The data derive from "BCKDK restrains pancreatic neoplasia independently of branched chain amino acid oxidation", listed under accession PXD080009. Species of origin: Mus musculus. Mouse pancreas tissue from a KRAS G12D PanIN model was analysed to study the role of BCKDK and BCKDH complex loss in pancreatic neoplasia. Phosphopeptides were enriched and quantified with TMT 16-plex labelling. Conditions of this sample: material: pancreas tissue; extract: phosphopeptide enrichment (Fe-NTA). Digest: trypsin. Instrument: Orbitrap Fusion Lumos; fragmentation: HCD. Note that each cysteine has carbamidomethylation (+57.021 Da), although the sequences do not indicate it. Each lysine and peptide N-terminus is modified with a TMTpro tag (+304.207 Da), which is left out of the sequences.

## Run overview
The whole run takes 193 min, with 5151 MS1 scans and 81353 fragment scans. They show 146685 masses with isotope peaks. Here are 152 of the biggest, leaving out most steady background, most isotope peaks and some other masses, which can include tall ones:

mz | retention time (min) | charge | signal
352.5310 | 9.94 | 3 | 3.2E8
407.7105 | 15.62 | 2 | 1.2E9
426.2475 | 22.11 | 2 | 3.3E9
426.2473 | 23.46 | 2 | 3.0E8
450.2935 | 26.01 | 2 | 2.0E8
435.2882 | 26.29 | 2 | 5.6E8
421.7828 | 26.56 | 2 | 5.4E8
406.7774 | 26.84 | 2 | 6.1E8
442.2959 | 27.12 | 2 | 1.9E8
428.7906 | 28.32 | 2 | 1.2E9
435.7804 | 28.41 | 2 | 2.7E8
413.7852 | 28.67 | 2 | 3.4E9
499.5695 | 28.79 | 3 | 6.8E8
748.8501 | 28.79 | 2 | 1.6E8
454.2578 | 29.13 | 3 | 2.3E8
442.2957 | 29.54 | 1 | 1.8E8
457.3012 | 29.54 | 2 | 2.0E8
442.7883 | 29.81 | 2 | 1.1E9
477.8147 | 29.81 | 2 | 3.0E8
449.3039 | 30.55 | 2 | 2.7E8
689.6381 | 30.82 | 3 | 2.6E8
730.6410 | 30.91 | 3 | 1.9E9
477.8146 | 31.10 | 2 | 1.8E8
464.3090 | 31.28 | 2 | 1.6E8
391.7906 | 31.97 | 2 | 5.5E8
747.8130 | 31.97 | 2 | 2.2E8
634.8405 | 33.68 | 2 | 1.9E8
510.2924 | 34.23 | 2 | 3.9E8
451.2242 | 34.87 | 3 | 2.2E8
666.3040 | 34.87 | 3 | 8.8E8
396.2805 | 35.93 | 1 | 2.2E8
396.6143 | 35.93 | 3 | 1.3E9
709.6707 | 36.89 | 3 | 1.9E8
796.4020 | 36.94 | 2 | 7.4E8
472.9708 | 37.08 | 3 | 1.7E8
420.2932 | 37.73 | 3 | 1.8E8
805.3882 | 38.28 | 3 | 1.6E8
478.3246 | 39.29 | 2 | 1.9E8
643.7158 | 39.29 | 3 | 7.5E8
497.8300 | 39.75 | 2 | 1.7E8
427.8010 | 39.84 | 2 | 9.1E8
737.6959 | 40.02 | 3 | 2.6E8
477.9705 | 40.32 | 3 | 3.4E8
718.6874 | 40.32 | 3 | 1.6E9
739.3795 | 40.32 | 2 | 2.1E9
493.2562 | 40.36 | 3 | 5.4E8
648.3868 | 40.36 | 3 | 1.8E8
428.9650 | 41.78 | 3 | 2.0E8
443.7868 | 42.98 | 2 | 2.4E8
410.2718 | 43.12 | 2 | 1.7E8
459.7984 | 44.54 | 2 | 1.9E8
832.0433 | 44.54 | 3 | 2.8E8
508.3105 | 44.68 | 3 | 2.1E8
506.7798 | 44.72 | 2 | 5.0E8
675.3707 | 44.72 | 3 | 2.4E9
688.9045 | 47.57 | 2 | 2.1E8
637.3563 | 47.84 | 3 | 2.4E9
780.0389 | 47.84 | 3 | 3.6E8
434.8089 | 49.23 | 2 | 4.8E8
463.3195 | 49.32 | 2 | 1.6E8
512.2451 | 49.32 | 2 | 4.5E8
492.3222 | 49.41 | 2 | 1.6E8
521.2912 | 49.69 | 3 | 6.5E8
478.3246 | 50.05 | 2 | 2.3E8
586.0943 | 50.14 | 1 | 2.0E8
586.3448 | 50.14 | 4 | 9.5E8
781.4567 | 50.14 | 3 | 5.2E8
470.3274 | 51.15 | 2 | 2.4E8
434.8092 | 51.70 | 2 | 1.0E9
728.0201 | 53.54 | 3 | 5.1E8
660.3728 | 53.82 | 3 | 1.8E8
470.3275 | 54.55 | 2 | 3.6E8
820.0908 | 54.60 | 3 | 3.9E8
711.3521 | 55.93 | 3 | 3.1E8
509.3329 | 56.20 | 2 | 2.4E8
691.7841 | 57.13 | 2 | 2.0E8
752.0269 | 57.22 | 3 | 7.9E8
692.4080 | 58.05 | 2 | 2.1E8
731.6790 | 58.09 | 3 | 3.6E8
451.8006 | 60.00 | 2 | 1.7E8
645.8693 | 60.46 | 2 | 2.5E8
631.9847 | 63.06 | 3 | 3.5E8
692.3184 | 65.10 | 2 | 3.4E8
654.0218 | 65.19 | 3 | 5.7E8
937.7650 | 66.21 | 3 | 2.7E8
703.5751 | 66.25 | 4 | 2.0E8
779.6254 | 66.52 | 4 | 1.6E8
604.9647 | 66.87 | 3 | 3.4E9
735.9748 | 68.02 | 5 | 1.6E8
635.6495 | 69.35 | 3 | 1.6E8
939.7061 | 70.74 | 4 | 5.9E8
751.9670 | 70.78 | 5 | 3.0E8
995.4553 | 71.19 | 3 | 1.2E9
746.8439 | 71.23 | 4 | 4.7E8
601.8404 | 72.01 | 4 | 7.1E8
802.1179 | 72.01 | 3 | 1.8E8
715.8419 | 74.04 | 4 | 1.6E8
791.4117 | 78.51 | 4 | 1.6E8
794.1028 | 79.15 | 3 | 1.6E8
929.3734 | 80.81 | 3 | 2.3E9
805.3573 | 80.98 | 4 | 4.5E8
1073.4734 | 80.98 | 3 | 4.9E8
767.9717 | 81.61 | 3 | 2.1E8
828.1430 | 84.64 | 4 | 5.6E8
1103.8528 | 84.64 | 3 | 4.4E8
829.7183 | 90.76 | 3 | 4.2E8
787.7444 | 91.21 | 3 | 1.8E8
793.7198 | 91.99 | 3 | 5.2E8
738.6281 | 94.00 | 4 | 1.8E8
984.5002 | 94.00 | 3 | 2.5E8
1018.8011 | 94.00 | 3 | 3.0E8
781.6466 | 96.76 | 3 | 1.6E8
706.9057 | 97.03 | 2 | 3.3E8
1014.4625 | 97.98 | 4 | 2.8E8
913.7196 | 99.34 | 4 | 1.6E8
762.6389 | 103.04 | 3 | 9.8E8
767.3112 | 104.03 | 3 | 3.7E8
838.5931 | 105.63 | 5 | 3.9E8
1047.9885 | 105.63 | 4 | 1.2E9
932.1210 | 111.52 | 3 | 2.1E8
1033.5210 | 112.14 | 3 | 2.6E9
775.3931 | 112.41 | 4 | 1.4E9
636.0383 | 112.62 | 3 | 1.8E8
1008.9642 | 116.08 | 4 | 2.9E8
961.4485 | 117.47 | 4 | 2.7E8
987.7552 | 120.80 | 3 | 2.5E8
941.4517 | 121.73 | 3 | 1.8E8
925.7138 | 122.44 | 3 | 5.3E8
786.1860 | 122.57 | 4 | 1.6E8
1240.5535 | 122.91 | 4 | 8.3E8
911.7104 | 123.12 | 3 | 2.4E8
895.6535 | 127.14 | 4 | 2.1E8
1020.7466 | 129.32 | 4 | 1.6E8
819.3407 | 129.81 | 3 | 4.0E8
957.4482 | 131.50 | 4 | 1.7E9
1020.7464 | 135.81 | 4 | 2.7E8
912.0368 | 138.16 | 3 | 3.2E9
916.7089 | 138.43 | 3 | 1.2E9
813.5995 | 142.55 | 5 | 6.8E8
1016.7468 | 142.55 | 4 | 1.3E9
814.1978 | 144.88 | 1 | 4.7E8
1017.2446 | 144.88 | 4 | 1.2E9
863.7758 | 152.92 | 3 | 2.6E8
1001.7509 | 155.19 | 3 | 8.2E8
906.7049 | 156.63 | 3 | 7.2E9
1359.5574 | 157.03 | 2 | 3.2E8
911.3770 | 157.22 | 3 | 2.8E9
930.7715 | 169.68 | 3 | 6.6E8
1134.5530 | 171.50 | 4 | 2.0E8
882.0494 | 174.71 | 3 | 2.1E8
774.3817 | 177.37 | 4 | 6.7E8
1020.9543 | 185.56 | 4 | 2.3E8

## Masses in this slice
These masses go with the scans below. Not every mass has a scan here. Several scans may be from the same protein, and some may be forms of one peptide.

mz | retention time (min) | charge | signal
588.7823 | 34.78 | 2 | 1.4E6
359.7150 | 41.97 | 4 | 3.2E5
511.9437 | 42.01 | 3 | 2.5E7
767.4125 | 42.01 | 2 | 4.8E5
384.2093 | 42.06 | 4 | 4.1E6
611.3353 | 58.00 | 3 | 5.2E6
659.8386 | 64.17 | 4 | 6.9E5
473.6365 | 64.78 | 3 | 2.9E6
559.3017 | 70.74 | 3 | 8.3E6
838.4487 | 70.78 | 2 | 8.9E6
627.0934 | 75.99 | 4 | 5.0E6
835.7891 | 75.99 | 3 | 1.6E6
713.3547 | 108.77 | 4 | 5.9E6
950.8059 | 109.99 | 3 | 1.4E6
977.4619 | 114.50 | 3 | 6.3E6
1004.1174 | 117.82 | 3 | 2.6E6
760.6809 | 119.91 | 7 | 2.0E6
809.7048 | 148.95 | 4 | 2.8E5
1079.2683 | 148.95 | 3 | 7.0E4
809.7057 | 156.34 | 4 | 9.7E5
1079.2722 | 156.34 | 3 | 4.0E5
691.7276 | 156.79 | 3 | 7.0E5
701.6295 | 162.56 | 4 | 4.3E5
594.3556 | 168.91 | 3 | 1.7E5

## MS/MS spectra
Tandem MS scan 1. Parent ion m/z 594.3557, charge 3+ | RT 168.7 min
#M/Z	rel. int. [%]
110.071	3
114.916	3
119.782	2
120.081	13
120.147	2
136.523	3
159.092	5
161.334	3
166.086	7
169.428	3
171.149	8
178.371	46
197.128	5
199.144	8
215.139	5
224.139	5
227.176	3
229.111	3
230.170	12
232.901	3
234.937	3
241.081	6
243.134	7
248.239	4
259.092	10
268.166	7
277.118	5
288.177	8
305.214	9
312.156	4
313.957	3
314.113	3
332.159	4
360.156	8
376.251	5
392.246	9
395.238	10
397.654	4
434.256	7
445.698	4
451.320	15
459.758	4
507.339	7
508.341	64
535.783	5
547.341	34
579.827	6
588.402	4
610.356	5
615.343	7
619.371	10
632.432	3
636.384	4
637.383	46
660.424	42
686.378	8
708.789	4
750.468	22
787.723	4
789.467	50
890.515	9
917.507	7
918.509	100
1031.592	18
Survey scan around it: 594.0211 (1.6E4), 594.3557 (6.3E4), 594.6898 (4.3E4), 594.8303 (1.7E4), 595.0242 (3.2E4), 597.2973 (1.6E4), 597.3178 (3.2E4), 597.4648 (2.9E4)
Top hit: ELLEELLEGK
Confidence: near certain
Peaks accounted for:
- 215.139: internal LE-CO
- 227.176: internal LL
- 241.081: internal EE-H2O
- 243.134: internal LE
- 259.092: internal EE
- 305.214: cleaved tag
- 434.256: b(1)
- 451.320: y(1)
- 508.341: y(2)
- 547.341: b(2)
- 619.371: y(3)-H2O
- 632.432: a(3)
- 637.383: y(3)
- 660.424: b(3)
- 750.468: y(4)
- 789.467: b(4)
- 890.515: a(5)
- 918.509: b(5)
- 1031.592: b(6)

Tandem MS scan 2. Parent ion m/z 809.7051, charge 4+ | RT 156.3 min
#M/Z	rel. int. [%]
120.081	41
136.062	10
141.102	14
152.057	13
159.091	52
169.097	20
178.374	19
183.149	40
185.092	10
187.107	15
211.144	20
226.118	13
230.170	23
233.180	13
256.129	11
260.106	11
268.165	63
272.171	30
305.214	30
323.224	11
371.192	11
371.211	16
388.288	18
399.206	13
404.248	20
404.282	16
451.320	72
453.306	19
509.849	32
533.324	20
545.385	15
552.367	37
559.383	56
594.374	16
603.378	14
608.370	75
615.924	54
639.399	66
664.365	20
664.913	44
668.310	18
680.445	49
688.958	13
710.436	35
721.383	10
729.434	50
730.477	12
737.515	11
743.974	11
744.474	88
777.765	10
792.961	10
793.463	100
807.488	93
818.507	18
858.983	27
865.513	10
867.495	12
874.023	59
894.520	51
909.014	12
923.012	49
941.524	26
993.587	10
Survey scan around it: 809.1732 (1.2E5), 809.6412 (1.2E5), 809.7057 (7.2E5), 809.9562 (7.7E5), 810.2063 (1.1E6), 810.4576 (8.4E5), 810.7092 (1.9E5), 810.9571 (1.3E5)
Top hit: KVS(ph)LVLEQMQPLGMVSPASTK
Confidence: near certain
Peaks accounted for:
- 141.102: internal PA-CO
- 169.097: internal PA
- 183.149: internal PL-CO
- 185.092: internal SP
- 187.107: internal VS
- 211.144: internal PL
- 226.118: internal QP
- 256.129: internal SPA
- 260.106: internal QM
- 268.165: internal PLG
- 305.214: cleaved tag
- 371.192: internal LEQ
- 399.206: internal PLGM
- 404.248: y(5) 2+
- 451.320: y(1)
- 453.306: b(3)-H3PO4 2+
- 509.849: b(4)-H3PO4 2+
- 552.367: y(2)
- 559.383: b(5)-H3PO4 2+
- 608.370: b(5) 2+
- 615.924: b(6)-H3PO4 2+
- 639.399: y(3)
- 664.913: b(6) 2+
- 680.445: b(7)-H3PO4 2+
- 710.436: y(4)
- 729.434: b(7) 2+
- 737.515: b(1)
- 744.474: b(8)-H3PO4 2+
- 793.463: b(8) 2+
- 807.488: y(5)
- 858.983: b(9) 2+
- 874.023: b(10)-H3PO4 2+
- 894.520: y(6)
- 923.012: b(10) 2+
- 993.587: y(7)

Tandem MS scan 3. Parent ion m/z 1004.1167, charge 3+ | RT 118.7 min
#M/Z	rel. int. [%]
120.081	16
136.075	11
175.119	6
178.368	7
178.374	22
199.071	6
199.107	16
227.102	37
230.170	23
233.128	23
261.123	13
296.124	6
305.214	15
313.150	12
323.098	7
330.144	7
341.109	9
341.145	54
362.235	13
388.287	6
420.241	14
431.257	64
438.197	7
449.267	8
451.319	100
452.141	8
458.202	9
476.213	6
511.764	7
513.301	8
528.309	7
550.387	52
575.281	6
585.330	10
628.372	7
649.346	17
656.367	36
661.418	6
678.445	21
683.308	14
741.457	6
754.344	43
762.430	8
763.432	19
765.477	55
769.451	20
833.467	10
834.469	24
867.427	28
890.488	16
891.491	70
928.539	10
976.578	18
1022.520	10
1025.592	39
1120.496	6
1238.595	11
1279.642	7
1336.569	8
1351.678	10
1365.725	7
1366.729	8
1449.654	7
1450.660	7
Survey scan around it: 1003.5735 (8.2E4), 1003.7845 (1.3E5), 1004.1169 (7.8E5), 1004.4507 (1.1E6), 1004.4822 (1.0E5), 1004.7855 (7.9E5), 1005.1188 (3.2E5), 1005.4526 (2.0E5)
Top hit: GS(ph)PGALS(ph)SDS(ph)ELPENPYSQVK
Confidence: long shot
Other possibilities: GS(ph)PGALSS(ph)DS(ph)ELPENPYSQVK (long shot); GS(ph)PGALS(ph)S(ph)DSELPENPYSQVK (long shot)
The site of the modification is ambiguous.
Peaks accounted for (top candidate):
- 136.075: imm(Y)
- 199.107: internal PE-CO
- 227.102: internal PE
- 233.128: internal PY-CO
- 261.123: internal PY
- 305.214: cleaved tag
- 341.145: internal PEN
- 362.235: b(1)
- 431.257: b(2)-H3PO4
- 438.197: internal PENP
- 451.319: y(1)
- 476.213: internal PYSQ
- 513.301: y(6) 2+
- 528.309: b(3)-H3PO4
- 550.387: y(2)
- 575.281: internal PYSQV
- 585.330: b(4)-H3PO4
- 656.367: b(5)-H3PO4
- 661.418: y(3)-NH3
- 678.445: y(3)
- 683.308: b(4)
- 754.344: b(5)
- 765.477: y(4)
- 769.451: b(6)-H3PO4
- 867.427: b(6)
- 928.539: y(5)
- 1025.592: y(6)
- 1120.496: y(16)-NH3 2+
- 1365.725: y(9)
- 1366.729: y(9) M+1

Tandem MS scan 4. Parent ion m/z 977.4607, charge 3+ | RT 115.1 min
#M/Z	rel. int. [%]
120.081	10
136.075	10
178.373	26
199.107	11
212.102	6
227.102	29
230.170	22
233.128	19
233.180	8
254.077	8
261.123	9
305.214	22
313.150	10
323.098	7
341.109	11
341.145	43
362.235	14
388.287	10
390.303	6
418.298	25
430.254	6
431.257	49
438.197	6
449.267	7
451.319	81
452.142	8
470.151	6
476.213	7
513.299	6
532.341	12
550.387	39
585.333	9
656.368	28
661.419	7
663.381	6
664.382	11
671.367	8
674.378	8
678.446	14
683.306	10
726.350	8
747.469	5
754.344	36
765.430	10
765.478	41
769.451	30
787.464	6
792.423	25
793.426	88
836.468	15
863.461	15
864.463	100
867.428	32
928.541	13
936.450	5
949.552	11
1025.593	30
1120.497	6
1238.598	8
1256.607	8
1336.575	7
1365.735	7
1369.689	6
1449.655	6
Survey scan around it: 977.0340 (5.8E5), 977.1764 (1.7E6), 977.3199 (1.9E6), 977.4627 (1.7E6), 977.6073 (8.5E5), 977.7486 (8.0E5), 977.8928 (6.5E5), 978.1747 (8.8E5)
Top hit: GS(ph)PGALS(ph)SDSELPENPYSQVK
Confidence: toss-up
Other possibilities: GS(ph)PGALSS(ph)DSELPENPYSQVK (long shot); GS(ph)PGALSSDS(ph)ELPENPYSQVK (long shot)
The site of the modification is ambiguous.
Peaks accounted for (top candidate):
- 136.075: imm(Y)
- 199.107: internal PE-CO
- 212.102: internal NP
- 227.102: internal PE
- 233.128: internal PY-CO
- 261.123: internal PY
- 305.214: cleaved tag
- 341.145: internal PEN
- 362.235: b(1)
- 431.257: b(2)-H3PO4
- 438.197: internal PENP
- 451.319: y(1)
- 476.213: internal PYSQ
- 513.299: y(6) 2+
- 550.387: y(2)
- 585.333: b(4)-H3PO4
- 656.368: b(5)-H3PO4
- 661.419: y(3)-NH3
- 678.446: y(3)
- 683.306: b(4)
- 726.350: a(5)
- 747.469: y(4)-H2O
- 754.344: b(5)
- 765.478: y(4)
- 769.451: b(6)-H3PO4
- 867.428: b(6)
- 928.541: y(5)
- 936.450: b(7)-H3PO4
- 1025.593: y(6)
- 1365.735: y(9)

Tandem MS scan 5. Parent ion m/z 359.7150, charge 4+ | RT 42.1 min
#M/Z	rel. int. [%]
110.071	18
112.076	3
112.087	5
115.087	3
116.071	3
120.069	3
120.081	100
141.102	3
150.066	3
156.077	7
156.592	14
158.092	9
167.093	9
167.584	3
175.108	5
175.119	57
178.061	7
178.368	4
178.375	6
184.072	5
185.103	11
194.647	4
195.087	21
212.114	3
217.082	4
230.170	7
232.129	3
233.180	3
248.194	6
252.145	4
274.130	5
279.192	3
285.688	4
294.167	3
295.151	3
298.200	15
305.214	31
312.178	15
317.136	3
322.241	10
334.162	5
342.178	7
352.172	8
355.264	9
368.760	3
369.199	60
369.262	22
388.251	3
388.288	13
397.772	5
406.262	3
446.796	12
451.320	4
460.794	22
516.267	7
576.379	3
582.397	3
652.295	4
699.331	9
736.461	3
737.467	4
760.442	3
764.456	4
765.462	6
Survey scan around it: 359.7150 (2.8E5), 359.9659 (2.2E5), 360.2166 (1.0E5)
Top hit: KGS(-h2o)GFGHR
Confidence: very likely
Peaks accounted for:
- 110.071: imm(H)
- 112.087: imm(R-NH3)
- 120.081: imm(F)
- 156.592: y(2) 2+
- 158.092: y(1)-NH3
- 167.093: internal GH-CO
- 175.119: y(1)
- 184.072: internal GS(-h2o)G
- 185.103: y(3) 2+
- 195.087: internal GH
- 294.167: y(2)-H2O
- 295.151: y(2)-NH3
- 305.214: cleaved tag
- 312.178: y(2)
- 352.172: y(3)-NH3
- 369.199: y(3)
- 369.262: b(1) 2+
- 397.772: b(2) 2+
- 460.794: b(4) 2+
- 516.267: y(4)
- 699.331: y(7)

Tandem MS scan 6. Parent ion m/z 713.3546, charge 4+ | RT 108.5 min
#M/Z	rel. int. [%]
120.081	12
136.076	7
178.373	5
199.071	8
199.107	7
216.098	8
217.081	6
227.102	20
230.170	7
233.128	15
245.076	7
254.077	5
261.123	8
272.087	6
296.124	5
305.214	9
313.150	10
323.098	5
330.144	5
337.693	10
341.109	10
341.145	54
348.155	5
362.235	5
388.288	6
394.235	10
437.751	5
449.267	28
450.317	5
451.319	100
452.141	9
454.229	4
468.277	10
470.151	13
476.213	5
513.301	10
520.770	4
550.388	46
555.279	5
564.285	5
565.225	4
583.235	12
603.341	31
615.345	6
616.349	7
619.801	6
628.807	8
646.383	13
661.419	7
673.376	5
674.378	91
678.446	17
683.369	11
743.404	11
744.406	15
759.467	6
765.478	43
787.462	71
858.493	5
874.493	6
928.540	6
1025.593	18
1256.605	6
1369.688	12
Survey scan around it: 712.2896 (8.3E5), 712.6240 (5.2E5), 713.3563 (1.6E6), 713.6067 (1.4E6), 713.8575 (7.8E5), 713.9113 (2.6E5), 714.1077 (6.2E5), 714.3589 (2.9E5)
Top hit: GSPGALSSDS(ph)ELPENPYSQVK
Confidence: toss-up
Other possibilities: GSPGALSS(ph)DSELPENPYSQVK (toss-up)
The site of the modification is ambiguous.
Peaks accounted for (top candidate):
- 136.076: imm(Y)
- 199.107: internal PE-CO
- 216.098: internal SQ
- 227.102: internal PE
- 233.128: internal PY-CO
- 261.123: internal PY
- 305.214: cleaved tag
- 313.150: internal SPGA
- 330.144: internal PYS-H2O
- 341.145: internal PEN
- 348.155: internal PYS
- 362.235: b(1)
- 449.267: b(2)
- 451.319: y(1)
- 454.229: internal LPEN
- 476.213: internal PYSQ
- 513.301: y(6) 2+
- 550.388: y(2)
- 603.341: b(4)
- 646.383: a(5)
- 661.419: y(3)-NH3
- 674.378: b(5)
- 678.446: y(3)
- 683.369: y(9) 2+
- 759.467: a(6)
- 765.478: y(4)
- 787.462: b(6)
- 874.493: b(7)
- 928.540: y(5)
- 1025.593: y(6)

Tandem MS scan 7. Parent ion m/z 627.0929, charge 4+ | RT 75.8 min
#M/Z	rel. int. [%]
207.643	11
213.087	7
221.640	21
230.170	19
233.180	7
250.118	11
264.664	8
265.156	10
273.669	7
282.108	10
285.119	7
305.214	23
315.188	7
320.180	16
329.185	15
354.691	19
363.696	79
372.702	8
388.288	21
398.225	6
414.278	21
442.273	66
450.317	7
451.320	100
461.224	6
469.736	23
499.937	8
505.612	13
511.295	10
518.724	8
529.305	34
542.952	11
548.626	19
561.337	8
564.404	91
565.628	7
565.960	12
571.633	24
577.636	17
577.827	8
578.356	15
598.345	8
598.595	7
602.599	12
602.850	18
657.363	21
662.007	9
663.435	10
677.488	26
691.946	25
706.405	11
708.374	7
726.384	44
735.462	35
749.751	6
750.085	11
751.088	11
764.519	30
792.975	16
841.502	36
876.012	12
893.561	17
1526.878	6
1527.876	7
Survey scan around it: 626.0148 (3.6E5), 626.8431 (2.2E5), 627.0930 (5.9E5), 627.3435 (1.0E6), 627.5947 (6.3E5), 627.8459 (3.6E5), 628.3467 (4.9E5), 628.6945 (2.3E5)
Top hit: HSQS(ph)PDSGKESLLK
Confidence: near certain
Peaks accounted for:
- 213.087: internal PD
- 221.640: b(1) 2+
- 265.156: b(2) 2+
- 305.214: cleaved tag
- 320.180: b(3)-H2O 2+
- 329.185: b(3) 2+
- 363.696: b(4)-H3PO4 2+
- 414.278: a(1)
- 442.273: b(1)
- 451.320: y(1)
- 469.736: b(6)-H3PO4 2+
- 511.295: b(2)-H2O
- 518.724: b(6) 2+
- 529.305: b(2)
- 561.337: y(10) 3+
- 564.404: y(2)
- 602.599: precursor-H3PO4 4+
- 602.850: precursor-H3PO4 4+ M+1
- 657.363: b(3)
- 663.435: y(6) 2+
- 677.488: y(3)
- 691.946: y(7) 2+
- 706.405: internal SGKE
- 726.384: b(4)-H3PO4
- 735.462: y(8) 2+
- 764.519: y(4)
- 792.975: y(9) 2+
- 841.502: y(10) 2+
- 876.012: y(11)-H3PO4 2+
- 893.561: y(5)

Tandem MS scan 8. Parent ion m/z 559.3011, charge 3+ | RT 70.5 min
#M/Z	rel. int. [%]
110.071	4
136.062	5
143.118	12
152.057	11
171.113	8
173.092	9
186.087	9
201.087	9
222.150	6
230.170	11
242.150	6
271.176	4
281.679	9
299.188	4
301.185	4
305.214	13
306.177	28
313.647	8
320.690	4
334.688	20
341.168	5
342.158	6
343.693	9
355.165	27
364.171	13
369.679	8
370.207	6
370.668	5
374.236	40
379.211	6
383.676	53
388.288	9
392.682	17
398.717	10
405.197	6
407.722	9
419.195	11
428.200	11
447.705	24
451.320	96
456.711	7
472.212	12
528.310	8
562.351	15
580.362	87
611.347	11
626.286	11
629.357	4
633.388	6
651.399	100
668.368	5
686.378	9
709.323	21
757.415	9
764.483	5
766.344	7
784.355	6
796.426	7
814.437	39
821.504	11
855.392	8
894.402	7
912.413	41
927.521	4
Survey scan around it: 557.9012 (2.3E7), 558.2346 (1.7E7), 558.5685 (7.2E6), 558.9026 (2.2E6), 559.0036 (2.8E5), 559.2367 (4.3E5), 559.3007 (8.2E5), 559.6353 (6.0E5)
Top hit: S(ph)PGTGAGLAEK
Confidence: near certain
Peaks accounted for:
- 143.118: internal GL-CO
- 171.113: internal GL
- 173.092: internal AE-CO
- 186.087: internal GAG
- 201.087: internal AE
- 242.150: internal AGL
- 281.679: y(2)-H2O 2+
- 305.214: cleaved tag
- 374.236: y(4)-NH3 2+
- 451.320: y(1)
- 472.212: b(1)
- 528.310: b(3)-H3PO4
- 562.351: y(2)-H2O
- 580.362: y(2)
- 626.286: b(3)
- 629.357: b(4)-H3PO4
- 633.388: y(3)-H2O
- 651.399: y(3)
- 686.378: b(5)-H3PO4
- 709.323: b(4)-H2O
- 757.415: b(6)-H3PO4
- 764.483: y(4)
- 766.344: b(5)-H2O
- 784.355: b(5)
- 814.437: b(7)-H3PO4
- 821.504: y(5)
- 855.392: b(6)
- 894.402: b(7)-H2O
- 912.413: b(7)
- 927.521: b(8)-H3PO4

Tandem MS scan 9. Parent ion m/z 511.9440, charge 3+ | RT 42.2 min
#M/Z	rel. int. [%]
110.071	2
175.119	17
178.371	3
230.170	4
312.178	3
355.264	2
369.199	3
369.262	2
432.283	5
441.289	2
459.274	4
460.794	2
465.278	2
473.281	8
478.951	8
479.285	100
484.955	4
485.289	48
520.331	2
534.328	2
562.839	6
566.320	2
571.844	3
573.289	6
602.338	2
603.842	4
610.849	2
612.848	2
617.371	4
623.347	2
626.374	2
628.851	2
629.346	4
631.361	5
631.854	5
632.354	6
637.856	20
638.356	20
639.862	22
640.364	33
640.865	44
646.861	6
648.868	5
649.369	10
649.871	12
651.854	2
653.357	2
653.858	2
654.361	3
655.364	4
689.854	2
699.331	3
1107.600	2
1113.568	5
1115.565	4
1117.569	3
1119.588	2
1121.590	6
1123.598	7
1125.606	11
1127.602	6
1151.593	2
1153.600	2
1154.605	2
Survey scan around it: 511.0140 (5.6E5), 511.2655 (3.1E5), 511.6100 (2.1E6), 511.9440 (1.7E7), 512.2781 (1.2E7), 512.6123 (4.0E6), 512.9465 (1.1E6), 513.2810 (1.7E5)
Relative to scan 5, the neutral mass is about 97.98 Da heavier. Recurring here: that scan's b(1) 2+, y(1), y(2) and y(3).
Top hit: KGS(ph)GFGHR
Confidence: near certain
Peaks accounted for:
- 110.071: imm(H)
- 175.119: y(1)
- 312.178: y(2)
- 369.199: y(3)
- 369.262: b(1) 2+
- 432.283: b(3)-H3PO4 2+
- 460.794: b(4)-H3PO4 2+
- 479.285: precursor-H3PO4 3+
- 534.328: b(5)-H3PO4 2+
- 562.839: b(6)-H3PO4 2+
- 573.289: y(5)
- 699.331: y(7)-H3PO4

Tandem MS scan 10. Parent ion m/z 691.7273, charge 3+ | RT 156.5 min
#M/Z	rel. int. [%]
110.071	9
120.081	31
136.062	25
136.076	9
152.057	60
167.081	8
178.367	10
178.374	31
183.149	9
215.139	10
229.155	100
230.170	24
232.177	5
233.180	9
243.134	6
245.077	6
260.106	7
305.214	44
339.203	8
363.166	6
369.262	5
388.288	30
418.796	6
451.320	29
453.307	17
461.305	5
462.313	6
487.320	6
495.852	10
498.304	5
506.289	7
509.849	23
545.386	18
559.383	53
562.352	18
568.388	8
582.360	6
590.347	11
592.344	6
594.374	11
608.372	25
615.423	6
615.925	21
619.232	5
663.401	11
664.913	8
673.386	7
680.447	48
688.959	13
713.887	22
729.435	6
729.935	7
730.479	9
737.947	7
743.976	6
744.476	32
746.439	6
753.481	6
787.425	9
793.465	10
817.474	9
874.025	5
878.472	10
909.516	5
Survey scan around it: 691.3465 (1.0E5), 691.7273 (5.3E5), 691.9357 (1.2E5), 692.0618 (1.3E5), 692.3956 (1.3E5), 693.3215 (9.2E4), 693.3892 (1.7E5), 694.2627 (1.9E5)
Relative to scan 2, this peptide measures about 1162.63 Da lighter. Recurring here: that scan's b(5) 2+, b(6) 2+, b(7) 2+ and b(8) 2+.
Top hit: KVS(ph)LVLEQMQPL
Confidence: near certain
Peaks accounted for:
- 229.155: y(2)
- 305.214: cleaved tag
- 339.203: y(3)-H2O
- 369.262: b(1) 2+
- 418.796: b(2) 2+
- 453.307: b(3)-H3PO4 2+
- 509.849: b(4)-H3PO4 2+
- 559.383: b(5)-H3PO4 2+
- 608.372: b(5) 2+
- 615.925: b(6)-H3PO4 2+
- 664.913: b(6) 2+
- 680.447: b(7)-H3PO4 2+
- 729.435: b(7) 2+
- 729.935: b(7) 2+ M+1
- 744.476: b(8)-H3PO4 2+
- 793.465: b(8) 2+
- 874.025: b(10)-H3PO4 2+

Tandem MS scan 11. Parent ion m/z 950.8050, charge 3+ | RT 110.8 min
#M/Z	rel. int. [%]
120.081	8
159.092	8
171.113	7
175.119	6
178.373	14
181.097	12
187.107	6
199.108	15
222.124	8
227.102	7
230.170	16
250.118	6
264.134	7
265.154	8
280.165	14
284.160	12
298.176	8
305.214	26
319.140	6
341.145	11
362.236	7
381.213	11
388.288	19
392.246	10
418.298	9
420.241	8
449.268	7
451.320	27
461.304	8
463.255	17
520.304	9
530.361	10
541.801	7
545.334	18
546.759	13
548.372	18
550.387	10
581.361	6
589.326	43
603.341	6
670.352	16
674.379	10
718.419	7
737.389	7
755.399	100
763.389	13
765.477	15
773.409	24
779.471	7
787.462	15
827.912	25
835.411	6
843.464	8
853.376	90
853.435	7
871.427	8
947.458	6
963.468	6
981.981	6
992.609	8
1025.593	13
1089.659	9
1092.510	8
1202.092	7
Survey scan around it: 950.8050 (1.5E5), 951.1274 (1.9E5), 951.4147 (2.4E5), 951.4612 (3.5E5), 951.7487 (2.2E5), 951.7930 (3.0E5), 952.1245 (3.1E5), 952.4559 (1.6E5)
Top hit: GSPGALS(ph)SDSELPENPYSQVK
Confidence: toss-up
Other possibilities: GSPGALSS(ph)DSELPENPYSQVK (long shot); GSPGALSSDS(ph)ELPENPYSQVK (long shot)
The site of the modification is ambiguous.
Peaks accounted for (top candidate):
- 305.214: cleaved tag
- 362.236: b(1)
- 449.268: b(2)
- 451.320: y(1)
- 550.387: y(2)
- 603.341: b(4)
- 674.379: b(5)
- 765.477: y(4)
- 787.462: b(6)
- 1025.593: y(6)

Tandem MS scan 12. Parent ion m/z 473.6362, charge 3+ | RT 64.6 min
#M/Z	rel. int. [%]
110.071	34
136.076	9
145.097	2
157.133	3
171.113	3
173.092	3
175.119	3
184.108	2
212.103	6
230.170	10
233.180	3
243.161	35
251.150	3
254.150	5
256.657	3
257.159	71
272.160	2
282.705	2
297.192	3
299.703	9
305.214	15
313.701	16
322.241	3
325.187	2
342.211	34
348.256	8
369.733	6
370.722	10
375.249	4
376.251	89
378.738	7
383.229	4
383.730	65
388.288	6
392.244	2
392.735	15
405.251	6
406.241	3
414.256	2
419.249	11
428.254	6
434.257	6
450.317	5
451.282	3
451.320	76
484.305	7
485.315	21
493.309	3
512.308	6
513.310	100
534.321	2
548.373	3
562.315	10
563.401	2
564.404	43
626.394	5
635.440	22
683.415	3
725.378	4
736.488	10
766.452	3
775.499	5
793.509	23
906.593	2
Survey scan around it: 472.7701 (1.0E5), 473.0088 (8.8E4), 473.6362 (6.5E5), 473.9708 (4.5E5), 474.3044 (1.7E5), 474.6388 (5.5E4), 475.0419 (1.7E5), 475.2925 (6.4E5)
Top hit: AHLGTALK
Confidence: near certain
Peaks accounted for:
- 110.071: imm(H)
- 145.097: internal TA-CO
- 171.113: internal LG
- 173.092: internal TA
- 251.150: internal HL
- 254.150: internal LGT-H2O
- 257.159: b(2) 2+
- 272.160: internal LGT
- 282.705: y(2) 2+
- 305.214: cleaved tag
- 313.701: b(3) 2+
- 342.211: b(4) 2+
- 348.256: a(1)
- 376.251: b(1)
- 383.730: b(5)-H2O 2+
- 392.735: b(5) 2+
- 419.249: b(6)-H2O 2+
- 428.254: b(6) 2+
- 451.320: y(1)
- 485.315: a(2)
- 513.310: b(2)
- 564.404: y(2)
- 626.394: b(3)
- 635.440: y(3)
- 683.415: b(4)
- 736.488: y(4)
- 766.452: b(5)-H2O
- 775.499: y(5)-H2O
- 793.509: y(5)
- 906.593: y(6)

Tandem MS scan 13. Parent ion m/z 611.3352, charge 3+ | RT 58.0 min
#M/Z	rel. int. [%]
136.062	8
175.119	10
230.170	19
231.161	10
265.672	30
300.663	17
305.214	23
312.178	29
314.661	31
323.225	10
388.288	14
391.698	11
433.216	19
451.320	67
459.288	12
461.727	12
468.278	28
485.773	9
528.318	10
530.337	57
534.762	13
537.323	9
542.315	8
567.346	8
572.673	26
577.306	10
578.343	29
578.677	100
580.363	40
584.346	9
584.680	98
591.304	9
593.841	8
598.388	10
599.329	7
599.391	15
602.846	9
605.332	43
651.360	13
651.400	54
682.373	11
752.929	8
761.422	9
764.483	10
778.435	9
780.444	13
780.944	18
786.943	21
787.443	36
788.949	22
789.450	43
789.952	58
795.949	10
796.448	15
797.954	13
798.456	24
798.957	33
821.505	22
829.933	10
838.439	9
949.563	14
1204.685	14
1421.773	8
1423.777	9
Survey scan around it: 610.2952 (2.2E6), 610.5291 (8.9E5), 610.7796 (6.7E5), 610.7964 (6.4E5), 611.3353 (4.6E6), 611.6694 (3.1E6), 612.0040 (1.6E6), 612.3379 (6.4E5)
Compared with scan 8, the neutral mass is about 156.10 Da heavier. The peaks in common include that scan's y(1), y(2), y(3), y(4) and y(5).
Top hit: RS(ph)PGTGAGLAEK
Confidence: near certain
Peaks accounted for:
- 231.161: b(1) 2+
- 265.672: b(2)-H3PO4 2+
- 305.214: cleaved tag
- 314.661: b(2) 2+
- 391.698: b(4) 2+
- 433.216: b(5)-H2O 2+
- 451.320: y(1)
- 461.727: b(6)-H2O 2+
- 485.773: b(8)-H3PO4 2+
- 530.337: b(2)-H3PO4
- 534.762: b(8) 2+
- 542.315: b(9)-H3PO4 2+
- 578.677: precursor-H3PO4 3+
- 580.363: y(2)
- 591.304: b(9) 2+
- 593.841: y(10)-H2O 2+
- 602.846: y(10) 2+
- 605.332: precursor-H2O 3+
- 651.400: y(3)
- 764.483: y(4)
- 821.505: y(5)
- 949.563: y(7)
- 1204.685: y(10)

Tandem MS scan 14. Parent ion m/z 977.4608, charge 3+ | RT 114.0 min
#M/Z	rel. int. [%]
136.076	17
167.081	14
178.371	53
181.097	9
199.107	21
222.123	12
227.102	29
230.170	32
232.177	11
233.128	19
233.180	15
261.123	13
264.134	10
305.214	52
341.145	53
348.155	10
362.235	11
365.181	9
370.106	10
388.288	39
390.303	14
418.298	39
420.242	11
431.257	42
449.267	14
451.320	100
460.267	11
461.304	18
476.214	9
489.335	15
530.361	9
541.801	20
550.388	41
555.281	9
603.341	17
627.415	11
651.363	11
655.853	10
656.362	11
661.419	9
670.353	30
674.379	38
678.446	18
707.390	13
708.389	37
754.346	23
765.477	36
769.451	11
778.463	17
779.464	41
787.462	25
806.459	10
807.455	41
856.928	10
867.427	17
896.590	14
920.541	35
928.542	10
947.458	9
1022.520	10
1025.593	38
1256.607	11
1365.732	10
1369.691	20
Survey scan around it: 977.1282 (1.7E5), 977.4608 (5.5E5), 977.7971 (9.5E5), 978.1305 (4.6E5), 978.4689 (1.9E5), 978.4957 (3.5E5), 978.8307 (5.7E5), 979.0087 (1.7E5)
Top hit: GSPGALS(ph)S(ph)DSELPENPYSQVK
Confidence: toss-up
Other possibilities: GSPGALS(ph)SDS(ph)ELPENPYSQVK (long shot); GSPGALSS(ph)DS(ph)ELPENPYSQVK (long shot)
The site of the modification is ambiguous.
Peaks accounted for (top candidate):
- 136.076: imm(Y)
- 305.214: cleaved tag
- 341.145: internal PEN
- 348.155: internal PYS
- 362.235: b(1)
- 431.257: b(2)-H2O
- 449.267: b(2)
- 451.320: y(1)
- 476.214: internal PYSQ
- 550.388: y(2)
- 603.341: b(4)
- 656.362: b(5)-H2O
- 661.419: y(3)-NH3
- 674.379: b(5)
- 678.446: y(3)
- 765.477: y(4)
- 769.451: b(6)-H2O
- 787.462: b(6)
- 928.542: y(5)
- 1025.593: y(6)
- 1365.732: y(9)

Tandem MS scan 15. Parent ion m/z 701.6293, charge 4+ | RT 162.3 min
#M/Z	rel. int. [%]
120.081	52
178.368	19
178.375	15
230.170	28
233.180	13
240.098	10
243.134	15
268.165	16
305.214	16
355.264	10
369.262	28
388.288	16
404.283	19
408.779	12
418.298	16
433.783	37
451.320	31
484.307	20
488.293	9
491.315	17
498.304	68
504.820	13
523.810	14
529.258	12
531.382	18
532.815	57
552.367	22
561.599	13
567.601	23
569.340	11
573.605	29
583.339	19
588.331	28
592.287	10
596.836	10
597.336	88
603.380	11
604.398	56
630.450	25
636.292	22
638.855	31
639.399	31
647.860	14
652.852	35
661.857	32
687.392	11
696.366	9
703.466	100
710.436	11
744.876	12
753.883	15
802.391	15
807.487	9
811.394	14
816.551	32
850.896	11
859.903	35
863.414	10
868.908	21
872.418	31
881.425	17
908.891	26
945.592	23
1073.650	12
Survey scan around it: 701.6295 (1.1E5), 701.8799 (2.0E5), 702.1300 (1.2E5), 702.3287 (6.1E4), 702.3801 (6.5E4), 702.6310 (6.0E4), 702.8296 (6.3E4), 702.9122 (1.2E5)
Relative to scan 2, this peptide measures about 432.30 Da lighter. The peaks in common include scan 2's y(1), y(2), y(3), y(4) and y(5).
Top hit: VSLVLEQMQPLGMVS(ph)PASTK
Confidence: near certain
Peaks accounted for:
- 268.165: internal PLG
- 305.214: cleaved tag
- 404.283: b(1)
- 451.320: y(1)
- 488.293: y(7)-H3PO4 2+
- 491.315: b(2)
- 552.367: y(2)
- 604.398: b(3)
- 639.399: y(3)
- 687.392: y(11)-H3PO4 2+
- 703.466: b(4)
- 710.436: y(4)
- 807.487: y(5)
- 816.551: b(5)
- 945.592: b(6)
- 1073.650: b(7)

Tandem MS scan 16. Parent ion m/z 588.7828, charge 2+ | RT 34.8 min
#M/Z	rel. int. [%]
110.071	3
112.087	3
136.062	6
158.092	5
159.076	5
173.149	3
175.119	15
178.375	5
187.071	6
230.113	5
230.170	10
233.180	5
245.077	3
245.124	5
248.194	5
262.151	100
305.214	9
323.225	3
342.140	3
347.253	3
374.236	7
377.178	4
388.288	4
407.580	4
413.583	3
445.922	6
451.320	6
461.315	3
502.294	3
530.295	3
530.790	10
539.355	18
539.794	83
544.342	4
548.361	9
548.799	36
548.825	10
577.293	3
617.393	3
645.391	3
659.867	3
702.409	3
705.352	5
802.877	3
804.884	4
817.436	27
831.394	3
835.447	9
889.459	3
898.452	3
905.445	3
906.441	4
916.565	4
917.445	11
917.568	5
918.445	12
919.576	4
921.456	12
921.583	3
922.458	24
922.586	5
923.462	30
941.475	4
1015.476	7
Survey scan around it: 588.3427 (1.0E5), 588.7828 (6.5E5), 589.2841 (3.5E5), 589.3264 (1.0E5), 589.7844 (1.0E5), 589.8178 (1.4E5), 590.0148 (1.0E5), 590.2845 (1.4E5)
Top hit: S(ph)QSLDSR
Confidence: near certain
Peaks accounted for:
- 112.087: imm(R-NH3)
- 158.092: y(1)-NH3
- 175.119: y(1)
- 245.124: y(2)-NH3
- 262.151: y(2)
- 305.214: cleaved tag
- 377.178: y(3)
- 502.294: b(2)-H3PO4
- 539.794: precursor-H3PO4 2+
- 577.293: y(5)
- 702.409: b(4)-H3PO4
- 705.352: y(6)
- 817.436: b(5)-H3PO4

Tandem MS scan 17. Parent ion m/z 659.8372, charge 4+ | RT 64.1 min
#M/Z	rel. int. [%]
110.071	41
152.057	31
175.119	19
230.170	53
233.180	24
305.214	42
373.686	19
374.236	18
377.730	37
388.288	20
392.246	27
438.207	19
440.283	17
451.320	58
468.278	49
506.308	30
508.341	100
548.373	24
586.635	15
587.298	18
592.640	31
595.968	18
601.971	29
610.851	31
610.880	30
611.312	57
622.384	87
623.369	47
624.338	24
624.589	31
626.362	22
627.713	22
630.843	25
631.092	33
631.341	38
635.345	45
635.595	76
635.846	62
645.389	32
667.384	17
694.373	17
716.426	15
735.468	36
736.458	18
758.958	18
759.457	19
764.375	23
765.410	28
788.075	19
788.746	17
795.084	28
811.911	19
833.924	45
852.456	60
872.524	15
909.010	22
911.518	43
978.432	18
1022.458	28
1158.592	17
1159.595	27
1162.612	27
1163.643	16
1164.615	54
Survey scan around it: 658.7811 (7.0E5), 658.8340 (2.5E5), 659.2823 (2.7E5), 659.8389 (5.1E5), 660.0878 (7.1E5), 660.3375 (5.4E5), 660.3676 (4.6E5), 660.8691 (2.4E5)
Top hit: SS(ph)TSDEEPKDHLNGK
Confidence: toss-up
Other possibilities: SST(ph)SDEEPKDHLNGK (long shot); SSTS(ph)DEEPKDHLNGK (long shot)
The site of the modification is ambiguous.
Peaks accounted for (top candidate):
- 110.071: imm(H)
- 305.214: cleaved tag
- 392.246: b(1)
- 451.320: y(1)
- 506.308: y(8) 3+
- 508.341: y(2)
- 622.384: y(3)
- 635.345: precursor-H3PO4 4+
- 635.595: precursor-H3PO4 4+ M+1
- 635.846: precursor-H3PO4 4+ M+2
- 645.389: internal PKD
- 735.468: y(4)
- 758.958: y(8) 2+
- 759.457: y(8) 2+ M+1
- 764.375: b(5)-H3PO4
- 833.924: b(10)-H3PO4 2+
- 872.524: y(5)
- 1022.458: b(7)-H3PO4

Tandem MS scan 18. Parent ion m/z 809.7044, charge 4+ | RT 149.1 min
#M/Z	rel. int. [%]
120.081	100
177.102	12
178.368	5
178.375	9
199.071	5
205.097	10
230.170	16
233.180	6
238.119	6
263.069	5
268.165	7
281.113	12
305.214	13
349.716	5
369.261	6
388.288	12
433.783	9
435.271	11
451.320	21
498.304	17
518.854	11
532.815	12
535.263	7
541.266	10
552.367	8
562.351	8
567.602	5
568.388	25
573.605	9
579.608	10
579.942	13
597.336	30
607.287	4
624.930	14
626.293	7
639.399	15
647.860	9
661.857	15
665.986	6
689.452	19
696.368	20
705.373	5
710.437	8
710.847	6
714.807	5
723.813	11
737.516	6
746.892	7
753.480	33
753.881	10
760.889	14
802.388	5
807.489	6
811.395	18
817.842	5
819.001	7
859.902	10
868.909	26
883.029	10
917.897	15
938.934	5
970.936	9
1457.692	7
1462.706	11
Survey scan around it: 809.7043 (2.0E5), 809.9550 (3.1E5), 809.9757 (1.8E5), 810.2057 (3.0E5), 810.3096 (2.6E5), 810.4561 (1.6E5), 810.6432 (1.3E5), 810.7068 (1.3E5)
Same precursor as scan 2, but 7 min earlier. A modification may sit on another residue here, which would move the fragments between the two sites. Recurring here: that scan's b(1), y(1), y(2), y(3), y(4) and y(5).
Top hit: KVSLVLEQMQPLGMVS(ph)PASTK
Confidence: near certain
Peaks accounted for:
- 268.165: internal PLG
- 305.214: cleaved tag
- 369.261: b(1) 2+
- 451.320: y(1)
- 518.854: b(4) 2+
- 552.367: y(2)
- 568.388: b(5) 2+
- 624.930: b(6) 2+
- 639.399: y(3)
- 689.452: b(7) 2+
- 710.437: y(4)
- 737.516: b(1)
- 753.480: b(8) 2+
- 807.489: y(5)
- 819.001: b(9) 2+
- 883.029: b(10) 2+

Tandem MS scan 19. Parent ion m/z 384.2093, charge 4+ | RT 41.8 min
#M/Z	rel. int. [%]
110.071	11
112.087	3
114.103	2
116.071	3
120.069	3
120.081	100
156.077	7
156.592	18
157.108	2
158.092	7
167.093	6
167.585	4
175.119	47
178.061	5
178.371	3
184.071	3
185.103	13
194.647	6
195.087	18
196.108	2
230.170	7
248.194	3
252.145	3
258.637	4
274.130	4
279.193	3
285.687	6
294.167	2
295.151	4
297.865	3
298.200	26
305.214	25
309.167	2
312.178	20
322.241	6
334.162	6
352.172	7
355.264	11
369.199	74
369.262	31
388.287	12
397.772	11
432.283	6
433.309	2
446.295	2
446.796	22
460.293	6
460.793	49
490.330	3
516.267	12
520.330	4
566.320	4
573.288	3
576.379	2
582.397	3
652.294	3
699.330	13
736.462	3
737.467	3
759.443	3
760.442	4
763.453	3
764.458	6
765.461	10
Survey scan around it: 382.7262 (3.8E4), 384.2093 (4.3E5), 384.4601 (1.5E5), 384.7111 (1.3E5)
Same neutral mass as scan 9, at another charge and at about the same time. Shared peaks include that scan's b(1) 2+, y(1), y(2), y(3) and y(5).
Top hit: KGS(ph)GFGHR
Confidence: near certain
Peaks accounted for:
- 110.071: imm(H)
- 112.087: imm(R-NH3)
- 120.081: imm(F)
- 156.592: y(2) 2+
- 157.108: y(1)-H2O
- 158.092: y(1)-NH3
- 167.093: internal GH-CO
- 175.119: y(1)
- 185.103: y(3) 2+
- 195.087: internal GH
- 258.637: y(4) 2+
- 294.167: y(2)-H2O
- 295.151: y(2)-NH3
- 305.214: cleaved tag
- 312.178: y(2)
- 352.172: y(3)-NH3
- 369.199: y(3)
- 369.262: b(1) 2+
- 397.772: b(2) 2+
- 432.283: b(3)-H3PO4 2+
- 460.793: b(4)-H3PO4 2+
- 516.267: y(4)
- 573.288: y(5)
- 699.330: y(7)-H3PO4

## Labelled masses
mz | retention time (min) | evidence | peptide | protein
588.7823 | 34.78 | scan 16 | S(ph)QSLDSR | Cgn
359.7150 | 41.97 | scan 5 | KGS(-h2o)GFGHR | Gjb1
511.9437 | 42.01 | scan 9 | KGS(ph)GFGHR | Gjb1
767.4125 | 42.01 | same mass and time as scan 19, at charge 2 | KGS(ph)GFGHR | Gjb1
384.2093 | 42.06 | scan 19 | KGS(ph)GFGHR | Gjb1
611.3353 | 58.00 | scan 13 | RS(ph)PGTGAGLAEK | Gjb1
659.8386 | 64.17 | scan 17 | SS(ph)TSDEEPKDHLNGK (site uncertain) | Cgn
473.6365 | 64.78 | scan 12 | AHLGTALK | Rps23
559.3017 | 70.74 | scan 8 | S(ph)PGTGAGLAEK | Gjb1
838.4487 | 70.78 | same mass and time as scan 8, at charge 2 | S(ph)PGTGAGLAEK | Gjb1
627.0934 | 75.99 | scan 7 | HSQS(ph)PDSGKESLLK | Cgn
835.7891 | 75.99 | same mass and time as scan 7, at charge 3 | HSQS(ph)PDSGKESLLK | Cgn
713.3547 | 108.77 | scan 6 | GSPGALSSDS(ph)ELPENPYSQVK (site uncertain) | Cgn
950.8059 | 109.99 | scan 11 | GSPGALS(ph)SDSELPENPYSQVK (site uncertain) | Cgn
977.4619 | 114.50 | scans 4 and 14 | GS(ph)PGALS(ph)SDSELPENPYSQVK (site uncertain) | Cgn
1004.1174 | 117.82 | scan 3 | GS(ph)PGALS(ph)SDS(ph)ELPENPYSQVK (site uncertain) | Cgn
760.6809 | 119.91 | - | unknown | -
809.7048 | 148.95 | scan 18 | KVSLVLEQMQPLGMVS(ph)PASTK | Cgn
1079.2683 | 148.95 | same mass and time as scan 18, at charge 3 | KVSLVLEQMQPLGMVS(ph)PASTK | Cgn
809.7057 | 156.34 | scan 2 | KVS(ph)LVLEQMQPLGMVSPASTK | Cgn
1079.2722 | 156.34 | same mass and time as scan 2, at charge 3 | KVS(ph)LVLEQMQPLGMVSPASTK | Cgn
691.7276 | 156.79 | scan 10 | KVS(ph)LVLEQMQPL | Cgn
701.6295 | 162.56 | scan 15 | VSLVLEQMQPLGMVS(ph)PASTK | Cgn
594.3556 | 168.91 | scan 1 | ELLEELLEGK | Cgn

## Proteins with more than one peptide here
- Scans 1, 2, 3, 4, 6, 7, 10, 11, 14, 15, 16, 17 and 18: 8 peptides of Cingulin (Cgn, P59242). These scans cover residues 83-103, 111-125, 206-212, 324-344, 442-455 and 462-471 of its 1191 residues.
- Scans 5, 8, 9, 13 and 19: 3 peptides of Gap junction beta-1 protein (Gjb1, P28230). These scans cover residues 231-238 and 265-276 of its 283 residues.